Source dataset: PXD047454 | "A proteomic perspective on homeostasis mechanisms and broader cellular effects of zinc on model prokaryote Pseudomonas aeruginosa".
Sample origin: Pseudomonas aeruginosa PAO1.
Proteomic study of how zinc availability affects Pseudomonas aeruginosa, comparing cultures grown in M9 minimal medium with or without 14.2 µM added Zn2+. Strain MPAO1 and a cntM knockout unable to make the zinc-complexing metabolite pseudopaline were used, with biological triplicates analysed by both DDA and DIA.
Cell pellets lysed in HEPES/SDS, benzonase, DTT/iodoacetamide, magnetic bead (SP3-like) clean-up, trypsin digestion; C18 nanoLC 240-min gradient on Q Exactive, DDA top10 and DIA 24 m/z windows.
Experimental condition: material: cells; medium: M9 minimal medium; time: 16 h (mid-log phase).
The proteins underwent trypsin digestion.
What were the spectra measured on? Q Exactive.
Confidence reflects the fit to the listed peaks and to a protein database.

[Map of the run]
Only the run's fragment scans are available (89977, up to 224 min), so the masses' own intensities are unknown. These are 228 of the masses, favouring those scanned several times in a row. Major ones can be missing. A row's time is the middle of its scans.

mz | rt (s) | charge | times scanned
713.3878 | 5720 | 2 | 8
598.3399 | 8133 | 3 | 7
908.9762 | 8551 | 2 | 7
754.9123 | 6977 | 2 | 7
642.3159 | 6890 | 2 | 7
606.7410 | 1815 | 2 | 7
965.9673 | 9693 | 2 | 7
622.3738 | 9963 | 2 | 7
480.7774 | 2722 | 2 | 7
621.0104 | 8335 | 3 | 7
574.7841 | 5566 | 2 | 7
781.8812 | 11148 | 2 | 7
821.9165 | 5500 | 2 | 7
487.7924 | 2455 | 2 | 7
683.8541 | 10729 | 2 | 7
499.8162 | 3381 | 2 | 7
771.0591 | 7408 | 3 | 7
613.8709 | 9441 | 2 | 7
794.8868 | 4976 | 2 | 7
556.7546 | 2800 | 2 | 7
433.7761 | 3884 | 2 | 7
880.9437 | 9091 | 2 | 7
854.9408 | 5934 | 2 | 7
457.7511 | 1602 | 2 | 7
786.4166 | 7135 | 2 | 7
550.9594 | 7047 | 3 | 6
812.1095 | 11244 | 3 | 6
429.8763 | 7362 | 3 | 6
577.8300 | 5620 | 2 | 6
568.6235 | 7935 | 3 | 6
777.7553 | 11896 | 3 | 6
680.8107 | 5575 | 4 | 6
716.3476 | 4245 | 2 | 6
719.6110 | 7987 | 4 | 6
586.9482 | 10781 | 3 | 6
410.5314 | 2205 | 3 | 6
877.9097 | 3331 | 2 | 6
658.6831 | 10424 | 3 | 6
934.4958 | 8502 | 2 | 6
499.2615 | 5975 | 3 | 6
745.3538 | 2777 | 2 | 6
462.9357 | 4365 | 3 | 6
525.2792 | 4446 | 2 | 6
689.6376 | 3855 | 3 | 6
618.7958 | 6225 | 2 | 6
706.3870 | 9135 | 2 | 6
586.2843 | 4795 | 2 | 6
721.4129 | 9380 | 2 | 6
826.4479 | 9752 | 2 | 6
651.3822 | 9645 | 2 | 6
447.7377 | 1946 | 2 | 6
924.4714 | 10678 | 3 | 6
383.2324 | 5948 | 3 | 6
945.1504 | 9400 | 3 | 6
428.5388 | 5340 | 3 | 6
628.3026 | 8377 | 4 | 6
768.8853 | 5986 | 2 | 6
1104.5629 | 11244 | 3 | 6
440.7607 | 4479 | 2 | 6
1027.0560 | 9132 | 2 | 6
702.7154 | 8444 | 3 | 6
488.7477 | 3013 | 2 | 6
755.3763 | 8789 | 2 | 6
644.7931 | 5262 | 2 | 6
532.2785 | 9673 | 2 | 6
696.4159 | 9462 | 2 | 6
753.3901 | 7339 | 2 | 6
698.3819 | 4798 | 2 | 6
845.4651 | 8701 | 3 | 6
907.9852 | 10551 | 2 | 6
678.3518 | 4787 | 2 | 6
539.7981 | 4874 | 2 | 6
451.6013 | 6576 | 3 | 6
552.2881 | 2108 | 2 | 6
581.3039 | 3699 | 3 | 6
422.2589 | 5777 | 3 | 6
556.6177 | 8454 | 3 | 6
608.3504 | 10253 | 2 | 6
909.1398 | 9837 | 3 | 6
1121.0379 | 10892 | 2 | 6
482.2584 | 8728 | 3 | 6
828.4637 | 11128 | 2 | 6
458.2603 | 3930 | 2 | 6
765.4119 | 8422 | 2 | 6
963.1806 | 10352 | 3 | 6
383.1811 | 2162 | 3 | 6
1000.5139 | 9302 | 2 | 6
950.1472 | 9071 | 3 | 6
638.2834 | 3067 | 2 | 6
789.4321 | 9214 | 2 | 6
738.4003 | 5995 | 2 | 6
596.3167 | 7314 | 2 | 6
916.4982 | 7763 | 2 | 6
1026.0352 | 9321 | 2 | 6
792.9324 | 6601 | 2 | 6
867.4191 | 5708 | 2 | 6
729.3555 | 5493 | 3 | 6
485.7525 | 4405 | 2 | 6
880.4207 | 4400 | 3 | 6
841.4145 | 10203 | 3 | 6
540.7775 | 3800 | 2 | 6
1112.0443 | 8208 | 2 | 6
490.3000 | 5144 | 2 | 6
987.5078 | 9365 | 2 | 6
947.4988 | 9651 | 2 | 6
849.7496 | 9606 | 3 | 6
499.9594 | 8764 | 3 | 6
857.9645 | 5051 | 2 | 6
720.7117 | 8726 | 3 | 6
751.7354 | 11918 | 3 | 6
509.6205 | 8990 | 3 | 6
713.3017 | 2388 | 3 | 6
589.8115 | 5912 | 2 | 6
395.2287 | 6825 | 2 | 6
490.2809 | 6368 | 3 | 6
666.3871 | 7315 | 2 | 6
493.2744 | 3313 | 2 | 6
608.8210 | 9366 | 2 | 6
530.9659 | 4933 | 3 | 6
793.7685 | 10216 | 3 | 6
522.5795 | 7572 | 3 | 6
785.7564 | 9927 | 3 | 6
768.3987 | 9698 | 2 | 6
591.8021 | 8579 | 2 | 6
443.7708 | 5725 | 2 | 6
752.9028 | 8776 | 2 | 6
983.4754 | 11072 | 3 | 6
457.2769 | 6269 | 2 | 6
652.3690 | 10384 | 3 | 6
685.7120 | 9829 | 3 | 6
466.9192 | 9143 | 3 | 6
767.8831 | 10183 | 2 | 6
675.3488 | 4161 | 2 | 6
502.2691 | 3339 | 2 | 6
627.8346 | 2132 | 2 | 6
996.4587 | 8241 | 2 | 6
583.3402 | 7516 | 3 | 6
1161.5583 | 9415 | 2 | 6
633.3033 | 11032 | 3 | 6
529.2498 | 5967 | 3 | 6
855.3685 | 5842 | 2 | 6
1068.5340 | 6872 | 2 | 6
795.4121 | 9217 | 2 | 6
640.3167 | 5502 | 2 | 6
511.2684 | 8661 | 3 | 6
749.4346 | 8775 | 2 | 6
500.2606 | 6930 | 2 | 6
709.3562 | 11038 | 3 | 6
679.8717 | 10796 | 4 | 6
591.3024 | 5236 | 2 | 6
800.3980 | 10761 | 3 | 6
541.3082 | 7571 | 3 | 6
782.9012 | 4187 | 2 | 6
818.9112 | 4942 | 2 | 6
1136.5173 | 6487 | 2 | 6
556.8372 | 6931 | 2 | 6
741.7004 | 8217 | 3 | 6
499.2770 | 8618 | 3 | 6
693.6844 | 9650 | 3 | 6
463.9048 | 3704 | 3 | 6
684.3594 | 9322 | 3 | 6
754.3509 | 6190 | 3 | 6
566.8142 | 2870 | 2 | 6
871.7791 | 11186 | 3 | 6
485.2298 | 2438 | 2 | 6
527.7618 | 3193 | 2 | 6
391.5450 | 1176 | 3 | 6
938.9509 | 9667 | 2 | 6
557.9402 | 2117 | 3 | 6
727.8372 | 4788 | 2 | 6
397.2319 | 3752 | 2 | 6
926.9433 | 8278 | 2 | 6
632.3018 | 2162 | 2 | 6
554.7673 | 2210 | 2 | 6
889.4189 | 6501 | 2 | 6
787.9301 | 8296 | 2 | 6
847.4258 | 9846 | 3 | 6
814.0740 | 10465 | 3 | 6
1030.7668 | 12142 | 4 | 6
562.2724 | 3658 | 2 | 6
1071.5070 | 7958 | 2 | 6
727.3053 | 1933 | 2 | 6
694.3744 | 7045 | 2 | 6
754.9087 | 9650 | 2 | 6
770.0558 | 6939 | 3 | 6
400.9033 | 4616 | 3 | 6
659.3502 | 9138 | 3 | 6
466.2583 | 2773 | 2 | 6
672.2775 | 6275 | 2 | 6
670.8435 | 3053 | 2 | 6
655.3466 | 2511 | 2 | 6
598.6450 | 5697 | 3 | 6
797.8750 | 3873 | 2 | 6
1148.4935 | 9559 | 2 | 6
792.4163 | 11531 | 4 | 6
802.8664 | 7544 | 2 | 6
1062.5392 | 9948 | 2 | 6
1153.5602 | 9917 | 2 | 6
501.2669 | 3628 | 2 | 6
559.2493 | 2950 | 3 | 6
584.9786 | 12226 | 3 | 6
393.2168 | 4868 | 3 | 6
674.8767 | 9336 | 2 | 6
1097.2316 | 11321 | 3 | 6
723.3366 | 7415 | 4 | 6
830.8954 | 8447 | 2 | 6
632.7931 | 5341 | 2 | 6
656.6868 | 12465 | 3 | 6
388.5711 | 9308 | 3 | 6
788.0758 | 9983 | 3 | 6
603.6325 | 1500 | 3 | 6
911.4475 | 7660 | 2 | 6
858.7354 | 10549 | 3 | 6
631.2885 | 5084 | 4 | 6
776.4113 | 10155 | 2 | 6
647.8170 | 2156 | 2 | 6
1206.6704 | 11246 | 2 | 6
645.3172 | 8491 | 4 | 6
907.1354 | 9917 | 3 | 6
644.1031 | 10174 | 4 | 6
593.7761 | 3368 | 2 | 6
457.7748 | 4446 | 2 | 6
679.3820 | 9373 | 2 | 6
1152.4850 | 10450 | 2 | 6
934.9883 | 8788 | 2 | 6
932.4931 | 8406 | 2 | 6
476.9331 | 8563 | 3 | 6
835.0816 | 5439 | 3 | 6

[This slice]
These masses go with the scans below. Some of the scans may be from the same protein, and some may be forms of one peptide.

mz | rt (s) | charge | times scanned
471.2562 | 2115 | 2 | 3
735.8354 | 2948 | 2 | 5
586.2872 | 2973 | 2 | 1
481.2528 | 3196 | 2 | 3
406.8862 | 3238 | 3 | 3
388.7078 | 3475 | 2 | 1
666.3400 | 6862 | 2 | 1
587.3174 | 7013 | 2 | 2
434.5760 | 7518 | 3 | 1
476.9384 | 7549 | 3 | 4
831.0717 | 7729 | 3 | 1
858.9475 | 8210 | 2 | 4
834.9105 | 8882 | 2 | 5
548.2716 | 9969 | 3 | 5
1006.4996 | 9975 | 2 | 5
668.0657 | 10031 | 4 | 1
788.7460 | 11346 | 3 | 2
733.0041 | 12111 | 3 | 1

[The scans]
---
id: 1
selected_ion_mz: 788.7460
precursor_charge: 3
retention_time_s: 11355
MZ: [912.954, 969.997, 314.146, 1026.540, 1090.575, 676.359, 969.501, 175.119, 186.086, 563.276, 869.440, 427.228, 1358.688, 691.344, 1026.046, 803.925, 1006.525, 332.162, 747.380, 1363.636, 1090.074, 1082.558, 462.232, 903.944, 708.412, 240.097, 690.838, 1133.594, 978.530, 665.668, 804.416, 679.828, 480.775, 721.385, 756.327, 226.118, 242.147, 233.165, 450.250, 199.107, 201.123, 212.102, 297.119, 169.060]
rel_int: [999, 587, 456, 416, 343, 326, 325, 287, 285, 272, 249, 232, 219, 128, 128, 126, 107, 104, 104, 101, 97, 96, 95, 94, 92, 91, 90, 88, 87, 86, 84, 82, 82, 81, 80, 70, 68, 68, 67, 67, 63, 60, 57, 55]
First choice: GQQLISMLIPESGAQILTASER with a sodium ion in place of a proton (+21.982 Da) (unlocalised)
Conf.: fairly high
Protein: DNA gyrase subunit A (gyrA, P48372)
Fragment matches:
  175.119 y1 +R
  462.232 y4 +ASE
  563.276 y5 +T
  676.359 y6 +L
  690.838 y13(2+)
  747.380 y14(2+) +I
  803.925 y15(2+) +L
  869.440 y16(2+) +M
  912.954 y17(2+) +S
  969.501 y18(2+) +I
  1026.046 y19(2+) +L
  1090.074 y20(2+) +Q
  186.086 b2 +GQ
  314.146 b3 +Q
  427.228 b4 +L
  450.250 y8-H2O(2+)
  1363.636 y13-NH3
  903.944 y17-H2O(2+)
  169.060 b2-NH3
  297.119 b3-NH3
  1358.688 b13-H2O
  201.123 internal IS
  242.147 internal QL
  332.162 internal ISM
  691.344 y13(2+) iso1
  969.997 y18(2+) iso1

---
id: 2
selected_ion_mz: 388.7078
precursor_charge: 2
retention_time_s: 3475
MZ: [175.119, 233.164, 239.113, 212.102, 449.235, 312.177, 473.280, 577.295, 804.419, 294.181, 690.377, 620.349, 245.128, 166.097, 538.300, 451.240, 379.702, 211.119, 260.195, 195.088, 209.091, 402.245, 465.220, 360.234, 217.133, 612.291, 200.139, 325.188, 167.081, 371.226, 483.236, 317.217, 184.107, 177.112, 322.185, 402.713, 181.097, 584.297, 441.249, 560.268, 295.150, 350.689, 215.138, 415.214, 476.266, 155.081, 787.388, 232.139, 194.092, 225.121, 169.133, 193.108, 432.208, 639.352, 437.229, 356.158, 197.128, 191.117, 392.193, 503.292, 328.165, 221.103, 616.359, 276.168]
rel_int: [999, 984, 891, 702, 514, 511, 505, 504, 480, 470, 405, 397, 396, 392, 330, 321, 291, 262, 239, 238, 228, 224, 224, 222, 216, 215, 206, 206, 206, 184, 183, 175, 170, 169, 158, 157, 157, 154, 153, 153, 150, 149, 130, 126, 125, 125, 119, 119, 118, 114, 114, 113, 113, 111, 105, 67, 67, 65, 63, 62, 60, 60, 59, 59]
First choice: unknown

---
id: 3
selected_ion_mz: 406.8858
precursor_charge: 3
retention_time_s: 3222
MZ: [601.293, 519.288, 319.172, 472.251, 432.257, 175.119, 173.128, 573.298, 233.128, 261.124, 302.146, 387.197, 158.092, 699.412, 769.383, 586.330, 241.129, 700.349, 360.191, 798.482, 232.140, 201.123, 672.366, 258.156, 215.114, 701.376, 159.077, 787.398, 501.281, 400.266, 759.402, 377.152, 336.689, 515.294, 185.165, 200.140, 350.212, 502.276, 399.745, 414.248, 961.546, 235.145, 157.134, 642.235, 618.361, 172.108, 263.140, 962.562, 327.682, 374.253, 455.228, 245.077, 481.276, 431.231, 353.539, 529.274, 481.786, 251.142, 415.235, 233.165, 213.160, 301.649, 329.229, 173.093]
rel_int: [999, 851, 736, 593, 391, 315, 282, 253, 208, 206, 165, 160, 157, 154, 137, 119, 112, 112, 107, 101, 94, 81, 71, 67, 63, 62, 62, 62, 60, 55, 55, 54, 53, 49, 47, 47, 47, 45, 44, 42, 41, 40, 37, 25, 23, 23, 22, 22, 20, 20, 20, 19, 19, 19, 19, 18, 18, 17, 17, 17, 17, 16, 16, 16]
First choice: TRVDEVSLSGR
Conf.: high
Protein: DNA gyrase subunit A (gyrA, P48372)
Fragment matches:
  175.119 y1 +R
  232.140 y2 +G
  319.172 y3 +S
  432.257 y4 +L
  519.288 y5 +S
  618.361 y6 +V
  258.156 b2 +TR
  472.251 b4 +VD
  601.293 b5 +E
  787.398 b7 +VS
  158.092 y1-NH3
  215.114 y2-NH3
  302.146 y3-NH3
  414.248 y4-H2O
  501.281 y5-H2O
  251.142 y5-H2O(2+)
  241.129 b2-NH3
  455.228 b4-NH3
  769.383 b7-H2O
  329.229 a3
  573.298 a5
  759.402 a7
  173.128 internal SL-CO
  201.123 internal SL
  245.077 internal DE
Probably co-isolated: SAPYVIAKPDR (3+), giving b2 159.077, y3 387.197, y4 515.294, y5 586.330, y6 699.412, y7 798.482, y8 961.546

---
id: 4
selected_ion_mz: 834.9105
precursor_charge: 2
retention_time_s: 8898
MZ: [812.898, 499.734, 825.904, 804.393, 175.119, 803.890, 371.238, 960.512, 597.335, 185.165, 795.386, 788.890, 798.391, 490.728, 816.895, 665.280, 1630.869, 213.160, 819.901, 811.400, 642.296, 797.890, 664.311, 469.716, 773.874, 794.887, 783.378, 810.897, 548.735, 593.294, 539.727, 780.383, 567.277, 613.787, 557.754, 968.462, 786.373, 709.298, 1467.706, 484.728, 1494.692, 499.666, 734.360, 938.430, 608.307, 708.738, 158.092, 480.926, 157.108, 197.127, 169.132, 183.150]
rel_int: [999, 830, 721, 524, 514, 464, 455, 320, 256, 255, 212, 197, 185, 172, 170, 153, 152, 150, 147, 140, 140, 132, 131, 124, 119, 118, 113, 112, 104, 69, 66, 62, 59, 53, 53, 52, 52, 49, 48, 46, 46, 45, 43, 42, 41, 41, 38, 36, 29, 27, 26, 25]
First choice: unassigned

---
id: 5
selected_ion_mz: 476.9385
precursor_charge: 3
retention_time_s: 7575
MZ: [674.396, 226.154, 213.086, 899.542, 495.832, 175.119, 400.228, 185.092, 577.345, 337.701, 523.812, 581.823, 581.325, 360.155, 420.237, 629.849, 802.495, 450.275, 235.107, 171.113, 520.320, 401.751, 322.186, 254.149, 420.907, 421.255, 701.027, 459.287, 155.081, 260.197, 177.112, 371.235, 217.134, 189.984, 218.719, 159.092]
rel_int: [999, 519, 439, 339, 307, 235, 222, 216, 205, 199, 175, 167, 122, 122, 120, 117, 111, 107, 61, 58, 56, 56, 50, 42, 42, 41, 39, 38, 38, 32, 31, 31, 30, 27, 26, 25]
First choice: AVPDFPKPGVVFR
Conf.: high
Protein: Adenine phosphoribosyltransferase (apt, Q04633)
Fragment matches:
  175.119 y1 +R
  322.186 y2 +F
  421.255 y3 +V
  520.320 y4 +V
  577.345 y5 +G
  674.396 y6 +P
  337.701 y6(2+)
  802.495 y7 +K
  401.751 y7(2+)
  899.542 y8 +P
  450.275 y8(2+)
  523.812 y9(2+) +F
  581.325 y10(2+) +D
  629.849 y11(2+) +P
  420.237 y11(3+)
  171.113 b2 +AV
  155.081 internal PG
  185.092 internal PD-CO
  213.086 internal PD
  226.154 internal PK
  254.149 internal PGV
  360.155 internal PDF
  581.823 y10(2+) iso1

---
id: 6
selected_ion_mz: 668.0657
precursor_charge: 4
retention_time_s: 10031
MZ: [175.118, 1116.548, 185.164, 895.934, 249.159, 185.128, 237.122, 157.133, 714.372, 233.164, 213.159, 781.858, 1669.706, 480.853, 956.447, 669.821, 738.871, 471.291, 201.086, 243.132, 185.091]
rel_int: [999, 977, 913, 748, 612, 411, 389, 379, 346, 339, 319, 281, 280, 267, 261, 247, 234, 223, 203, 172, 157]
First choice: ALDSMPRQGPREPWVMSMDYFR
Conf.: low
Protein: NAD(P)-binding protein (GNQ48_23780, A0A0T6G8H6), if the peptide is right
Fragment matches:
  175.118 y1 +R
  243.132 y3(2+) +YF
  185.128 b2 +AL
  956.447 b9
  669.821 b12(2+) +PRE
  157.133 a2

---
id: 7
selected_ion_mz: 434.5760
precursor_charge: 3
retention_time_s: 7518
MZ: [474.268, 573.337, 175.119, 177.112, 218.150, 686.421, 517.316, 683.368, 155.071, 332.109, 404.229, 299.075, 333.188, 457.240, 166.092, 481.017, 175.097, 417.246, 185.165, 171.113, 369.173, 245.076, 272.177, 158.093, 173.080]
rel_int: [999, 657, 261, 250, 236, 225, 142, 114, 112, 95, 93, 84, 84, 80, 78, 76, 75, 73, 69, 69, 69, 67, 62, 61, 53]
First choice: LASDEVLVGLER picked at isotope +1
Conf.: fairly high
Protein: DNA gyrase subunit A (gyrA, P48372)
Fragment matches:
  175.119 y1 +R
  417.246 y3 +LE
  474.268 y4 +G
  573.337 y5 +V
  686.421 y6 +L
  158.093 y1-NH3
  457.240 y4-NH3
  171.113 internal GL
  245.076 internal DE
  332.109 internal SDE

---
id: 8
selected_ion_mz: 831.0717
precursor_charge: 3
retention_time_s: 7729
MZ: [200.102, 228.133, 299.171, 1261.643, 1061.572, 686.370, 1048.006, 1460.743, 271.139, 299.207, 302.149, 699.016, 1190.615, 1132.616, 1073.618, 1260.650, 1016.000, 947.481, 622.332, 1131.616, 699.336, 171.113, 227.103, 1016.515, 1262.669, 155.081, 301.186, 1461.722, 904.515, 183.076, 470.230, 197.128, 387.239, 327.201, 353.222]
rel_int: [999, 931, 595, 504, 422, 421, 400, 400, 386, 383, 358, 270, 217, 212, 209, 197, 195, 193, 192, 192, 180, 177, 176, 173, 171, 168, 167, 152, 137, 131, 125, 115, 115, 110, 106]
First choice: no reliable match

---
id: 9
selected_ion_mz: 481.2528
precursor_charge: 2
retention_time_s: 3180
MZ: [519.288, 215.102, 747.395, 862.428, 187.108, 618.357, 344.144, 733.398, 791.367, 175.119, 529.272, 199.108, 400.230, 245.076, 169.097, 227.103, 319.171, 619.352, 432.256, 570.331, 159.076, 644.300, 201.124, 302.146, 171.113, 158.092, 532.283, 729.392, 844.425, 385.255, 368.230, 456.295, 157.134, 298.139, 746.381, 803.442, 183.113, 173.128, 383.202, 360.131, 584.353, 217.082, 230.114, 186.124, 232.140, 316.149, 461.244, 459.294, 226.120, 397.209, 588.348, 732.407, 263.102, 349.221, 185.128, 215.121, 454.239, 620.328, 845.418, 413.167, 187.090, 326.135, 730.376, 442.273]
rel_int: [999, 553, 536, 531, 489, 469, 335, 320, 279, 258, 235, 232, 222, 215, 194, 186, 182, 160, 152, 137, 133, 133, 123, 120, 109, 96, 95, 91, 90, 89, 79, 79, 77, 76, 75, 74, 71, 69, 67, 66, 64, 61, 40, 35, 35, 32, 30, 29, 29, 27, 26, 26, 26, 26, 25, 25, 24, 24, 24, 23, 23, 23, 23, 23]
Compared with scan 3, the neutral mass is about 257.14 Da lighter. Recurring here: that scan's y1, y2, y3, y4, y5 and y6. Moved by the same mass: scan 3's b4 to 215.102 (b2 here), b5 to 344.144 (b3 here).
First choice: VDEVSLSGR
Conf.: high
Protein: DNA gyrase subunit A (gyrA, P48372)
Fragment matches:
  175.119 y1 +R
  232.140 y2 +G
  319.171 y3 +S
  432.256 y4 +L
  519.288 y5 +S
  618.357 y6 +V
  747.395 y7 +E
  862.428 y8 +D
  215.102 b2 +VD
  344.144 b3 +E
  158.092 y1-NH3
  302.146 y3-NH3
  729.392 y7-H2O
  326.135 b3-H2O
  187.108 a2
  316.149 a3
  173.128 internal SL-CO
  183.113 internal SL-H2O
  201.124 internal SL
  217.082 internal DE-CO
  245.076 internal DE
Probably co-isolated: GRIEKLDVASQAR (3+), giving y4 461.244, y5 532.283, b5 584.353, y7 746.381

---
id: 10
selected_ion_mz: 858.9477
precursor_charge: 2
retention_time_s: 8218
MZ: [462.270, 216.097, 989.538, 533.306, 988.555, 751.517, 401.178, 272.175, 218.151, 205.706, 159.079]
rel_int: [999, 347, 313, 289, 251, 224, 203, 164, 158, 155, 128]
First choice: SQNASQLDGAVLAPFAK
Conf.: fairly high
Protein: Phosphoethanolamine transferase CptA (PA4517, Q9HVQ5)
Fragment matches:
  218.151 y2 +AK
  462.270 y4 +PF
  533.306 y5 +A
  988.555 y10
  216.097 b2 +SQ
  401.178 b4 +NA

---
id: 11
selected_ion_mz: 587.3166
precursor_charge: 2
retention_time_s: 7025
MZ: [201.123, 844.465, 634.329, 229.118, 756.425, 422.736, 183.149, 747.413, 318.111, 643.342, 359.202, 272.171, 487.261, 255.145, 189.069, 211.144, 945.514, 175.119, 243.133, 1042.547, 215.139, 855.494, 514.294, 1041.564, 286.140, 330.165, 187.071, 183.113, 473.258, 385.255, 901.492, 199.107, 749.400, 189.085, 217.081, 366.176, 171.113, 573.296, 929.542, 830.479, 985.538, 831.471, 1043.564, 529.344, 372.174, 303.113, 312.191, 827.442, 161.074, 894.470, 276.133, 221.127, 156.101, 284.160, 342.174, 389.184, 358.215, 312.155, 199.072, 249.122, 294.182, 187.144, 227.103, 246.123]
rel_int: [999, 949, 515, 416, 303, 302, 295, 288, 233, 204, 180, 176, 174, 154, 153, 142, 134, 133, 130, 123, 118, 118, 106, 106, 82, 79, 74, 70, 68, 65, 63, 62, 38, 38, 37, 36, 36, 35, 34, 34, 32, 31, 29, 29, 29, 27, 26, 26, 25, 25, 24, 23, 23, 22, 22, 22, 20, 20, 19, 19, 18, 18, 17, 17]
First choice: DITPLFQSPR
Conf.: high
Protein: Adenine phosphoribosyltransferase (apt, Q04633)
Fragment matches:
  175.119 y1 +R
  272.171 y2 +P
  359.202 y3 +S
  487.261 y4 +Q
  634.329 y5 +F
  747.413 y6 +L
  844.465 y7 +P
  422.736 y7(2+)
  945.514 y8 +T
  473.258 y8(2+)
  229.118 b2 +DI
  330.165 b3 +T
  255.145 y2-NH3
  342.174 y3-NH3
  827.442 y7-NH3
  1041.564 y9-NH3
  312.155 b3-H2O
  201.123 a2
  171.113 internal TP-CO
  183.149 internal PL-CO
  187.144 internal IT-CO
  199.107 internal TP
  211.144 internal PL
  215.139 internal IT
  276.133 internal FQ
  294.182 internal ITP-H2O
  312.191 internal ITP
Probably co-isolated: MGEVLEEIPR (2+), giving b2 189.069, b3 318.111, y3 385.255, y4 514.294, y5 643.342, y6 756.425, y7 855.494

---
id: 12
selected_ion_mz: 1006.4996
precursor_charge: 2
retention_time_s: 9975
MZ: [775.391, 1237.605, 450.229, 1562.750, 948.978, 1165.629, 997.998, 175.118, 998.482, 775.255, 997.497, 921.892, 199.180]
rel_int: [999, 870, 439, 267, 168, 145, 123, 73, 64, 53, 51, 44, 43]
First choice: unknown

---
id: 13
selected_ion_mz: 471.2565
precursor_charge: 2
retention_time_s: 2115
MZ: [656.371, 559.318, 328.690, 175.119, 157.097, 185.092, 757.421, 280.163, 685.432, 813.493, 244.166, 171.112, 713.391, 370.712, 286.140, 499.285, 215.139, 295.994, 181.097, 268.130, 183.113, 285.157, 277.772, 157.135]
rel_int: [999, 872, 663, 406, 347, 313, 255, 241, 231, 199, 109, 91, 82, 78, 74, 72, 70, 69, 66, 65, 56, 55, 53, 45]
First choice: SPTPPSVTR
Conf.: high
Protein: Phosphoethanolamine transferase CptA (PA4517, Q9HVQ5)
Fragment matches:
  175.119 y1 +R
  559.318 y5
  280.163 y5(2+)
  656.371 y6 +P
  328.690 y6(2+)
  757.421 y7 +T
  185.092 b2 +SP
  286.140 b3 +T
  268.130 b3-H2O
  157.097 a2

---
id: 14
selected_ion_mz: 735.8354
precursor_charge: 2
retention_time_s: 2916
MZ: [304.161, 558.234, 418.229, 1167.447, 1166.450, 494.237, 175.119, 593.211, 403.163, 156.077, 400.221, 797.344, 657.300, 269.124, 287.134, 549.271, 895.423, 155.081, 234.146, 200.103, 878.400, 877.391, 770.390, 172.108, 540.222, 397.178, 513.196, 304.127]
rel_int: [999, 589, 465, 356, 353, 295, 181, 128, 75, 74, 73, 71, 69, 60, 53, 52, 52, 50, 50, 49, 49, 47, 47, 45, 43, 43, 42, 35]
First choice: unknown

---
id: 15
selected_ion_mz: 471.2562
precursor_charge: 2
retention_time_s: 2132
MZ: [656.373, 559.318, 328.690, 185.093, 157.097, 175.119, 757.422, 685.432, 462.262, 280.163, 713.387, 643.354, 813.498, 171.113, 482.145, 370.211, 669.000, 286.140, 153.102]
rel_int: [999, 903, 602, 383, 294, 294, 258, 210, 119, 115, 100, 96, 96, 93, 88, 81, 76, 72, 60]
The same precursor as scan 13 and at about the same time. Shared peaks include scan 13's b2, b3, y1, y5, y5(2+), y6, y6(2+) and y7.
First choice: SPTPPSVTR
Conf.: high
Protein: Phosphoethanolamine transferase CptA (PA4517, Q9HVQ5)
Fragment matches:
  175.119 y1 +R
  462.262 y4 +SVT
  559.318 y5 +P
  280.163 y5(2+)
  656.373 y6 +P
  328.690 y6(2+)
  757.422 y7 +T
  185.093 b2 +SP
  286.140 b3 +T
  370.211 y7-H2O(2+)
  157.097 a2

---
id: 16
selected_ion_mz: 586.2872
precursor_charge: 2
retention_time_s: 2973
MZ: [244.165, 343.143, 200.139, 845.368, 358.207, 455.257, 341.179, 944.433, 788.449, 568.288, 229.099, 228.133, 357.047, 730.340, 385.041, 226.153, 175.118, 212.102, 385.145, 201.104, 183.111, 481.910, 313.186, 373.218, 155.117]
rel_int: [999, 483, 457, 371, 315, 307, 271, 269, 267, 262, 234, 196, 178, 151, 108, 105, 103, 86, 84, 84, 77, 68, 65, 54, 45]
First choice: NLVDANGDTPR
Conf.: high
Protein: Phosphoethanolamine transferase CptA (PA4517, Q9HVQ5)
Fragment matches:
  175.118 y1 +R
  373.218 y3 +TP
  730.340 y7
  845.368 y8 +D
  944.433 y9 +V
  228.133 b2 +NL
  200.139 a2

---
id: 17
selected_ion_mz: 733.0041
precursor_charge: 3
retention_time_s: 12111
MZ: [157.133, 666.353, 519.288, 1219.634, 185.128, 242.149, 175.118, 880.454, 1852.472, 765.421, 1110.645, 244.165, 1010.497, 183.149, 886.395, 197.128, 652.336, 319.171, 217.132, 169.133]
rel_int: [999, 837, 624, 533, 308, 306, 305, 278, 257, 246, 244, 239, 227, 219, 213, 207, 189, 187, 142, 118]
First choice: not identified

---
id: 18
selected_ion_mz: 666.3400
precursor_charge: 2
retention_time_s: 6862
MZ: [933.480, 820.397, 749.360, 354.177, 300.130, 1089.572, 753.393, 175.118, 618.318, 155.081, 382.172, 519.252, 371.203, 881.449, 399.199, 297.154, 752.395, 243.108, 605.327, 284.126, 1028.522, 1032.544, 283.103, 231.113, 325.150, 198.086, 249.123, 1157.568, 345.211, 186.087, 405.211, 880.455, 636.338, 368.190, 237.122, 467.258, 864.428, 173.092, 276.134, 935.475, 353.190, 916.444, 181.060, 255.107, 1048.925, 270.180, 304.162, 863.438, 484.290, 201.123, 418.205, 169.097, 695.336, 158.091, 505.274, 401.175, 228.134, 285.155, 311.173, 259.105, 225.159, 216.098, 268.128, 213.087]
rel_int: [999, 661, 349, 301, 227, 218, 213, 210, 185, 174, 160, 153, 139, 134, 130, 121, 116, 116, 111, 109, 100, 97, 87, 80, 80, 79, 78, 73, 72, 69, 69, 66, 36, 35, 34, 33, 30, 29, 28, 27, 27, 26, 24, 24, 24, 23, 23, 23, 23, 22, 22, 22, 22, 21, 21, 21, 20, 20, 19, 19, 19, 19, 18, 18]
First choice: GGQGVIAMVTNER
Conf.: high
Protein: DNA gyrase subunit A (gyrA, P48372)
Fragment matches:
  175.118 y1 +R
  304.162 y2 +E
  418.205 y3 +N
  519.252 y4 +T
  618.318 y5 +V
  749.360 y6 +M
  820.397 y7 +A
  933.480 y8 +I
  1032.544 y9 +V
  1089.572 y10 +G
  243.108 b3 +GGQ
  300.130 b4 +G
  399.199 b5 +V
  1028.522 b11
  1157.568 b12 +E
  158.091 y1-NH3
  401.175 y3-NH3
  283.103 b4-NH3
  382.172 b5-NH3
  371.203 a5
  186.087 internal GQ
  198.086 internal TN-H2O
  201.123 internal VT
  216.098 internal TN
  270.180 internal GVI
  285.155 internal QGV
Probably co-isolated: ATEFQFTVTER (2+), giving b2 173.092, y3 405.211, y5 605.327, y6 752.395, y7 880.455

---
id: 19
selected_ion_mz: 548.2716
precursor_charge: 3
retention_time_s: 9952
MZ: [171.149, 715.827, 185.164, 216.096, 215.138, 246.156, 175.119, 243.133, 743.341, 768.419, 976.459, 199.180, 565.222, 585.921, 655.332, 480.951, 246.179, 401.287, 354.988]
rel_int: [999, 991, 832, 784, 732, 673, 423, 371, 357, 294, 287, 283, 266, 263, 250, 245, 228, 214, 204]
First choice: no peptide assigned

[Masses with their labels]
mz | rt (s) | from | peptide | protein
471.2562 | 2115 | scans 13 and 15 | SPTPPSVTR | Phosphoethanolamine transferase CptA (Q9HVQ5)
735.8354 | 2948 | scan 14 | no label | -
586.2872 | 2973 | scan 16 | NLVDANGDTPR | Phosphoethanolamine transferase CptA (Q9HVQ5)
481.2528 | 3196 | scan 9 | VDEVSLSGR | gyrA
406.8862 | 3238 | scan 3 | TRVDEVSLSGR | gyrA
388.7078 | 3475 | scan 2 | no label | -
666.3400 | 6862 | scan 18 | GGQGVIAMVTNER | gyrA
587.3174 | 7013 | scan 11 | DITPLFQSPR | apt
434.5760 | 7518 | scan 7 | LASDEVLVGLER picked at isotope +1 | gyrA
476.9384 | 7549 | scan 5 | AVPDFPKPGVVFR | apt
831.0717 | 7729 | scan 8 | no label | -
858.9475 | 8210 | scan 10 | SQNASQLDGAVLAPFAK | Phosphoethanolamine transferase CptA (Q9HVQ5)
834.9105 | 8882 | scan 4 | no label | -
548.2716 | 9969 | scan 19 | no label | -
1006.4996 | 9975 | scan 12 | no label | -
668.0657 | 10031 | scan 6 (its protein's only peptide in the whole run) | ALDSMPRQGPREPWVMSMDYFR (uncertain) | NAD(P)-binding protein (A0A0T6G8H6), if the peptide is right (rests on one peptide)
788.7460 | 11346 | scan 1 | GQQLISMLIPESGAQILTASER with a sodium ion in place of a proton (+21.982 Da) (unlocalised) | gyrA
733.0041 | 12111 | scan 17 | no label | -

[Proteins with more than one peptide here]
- Scans 1, 3, 7, 9 and 18: 5 peptides of DNA gyrase subunit A (gyrA, P48372). These scans cover residues 773-794, 811-823, 851-861 and 871-882 of its 923 residues.
- Scans 5 and 11: 2 peptides of Adenine phosphoribosyltransferase (apt, Q04633). These scans cover residues 14-36 of its 182 residues.
- Scans 10, 13, 15 and 16: 3 peptides of Phosphoethanolamine transferase CptA (PA4517, Q9HVQ5). These scans cover residues 2-10, 228-238 and 359-375 of its 600 residues.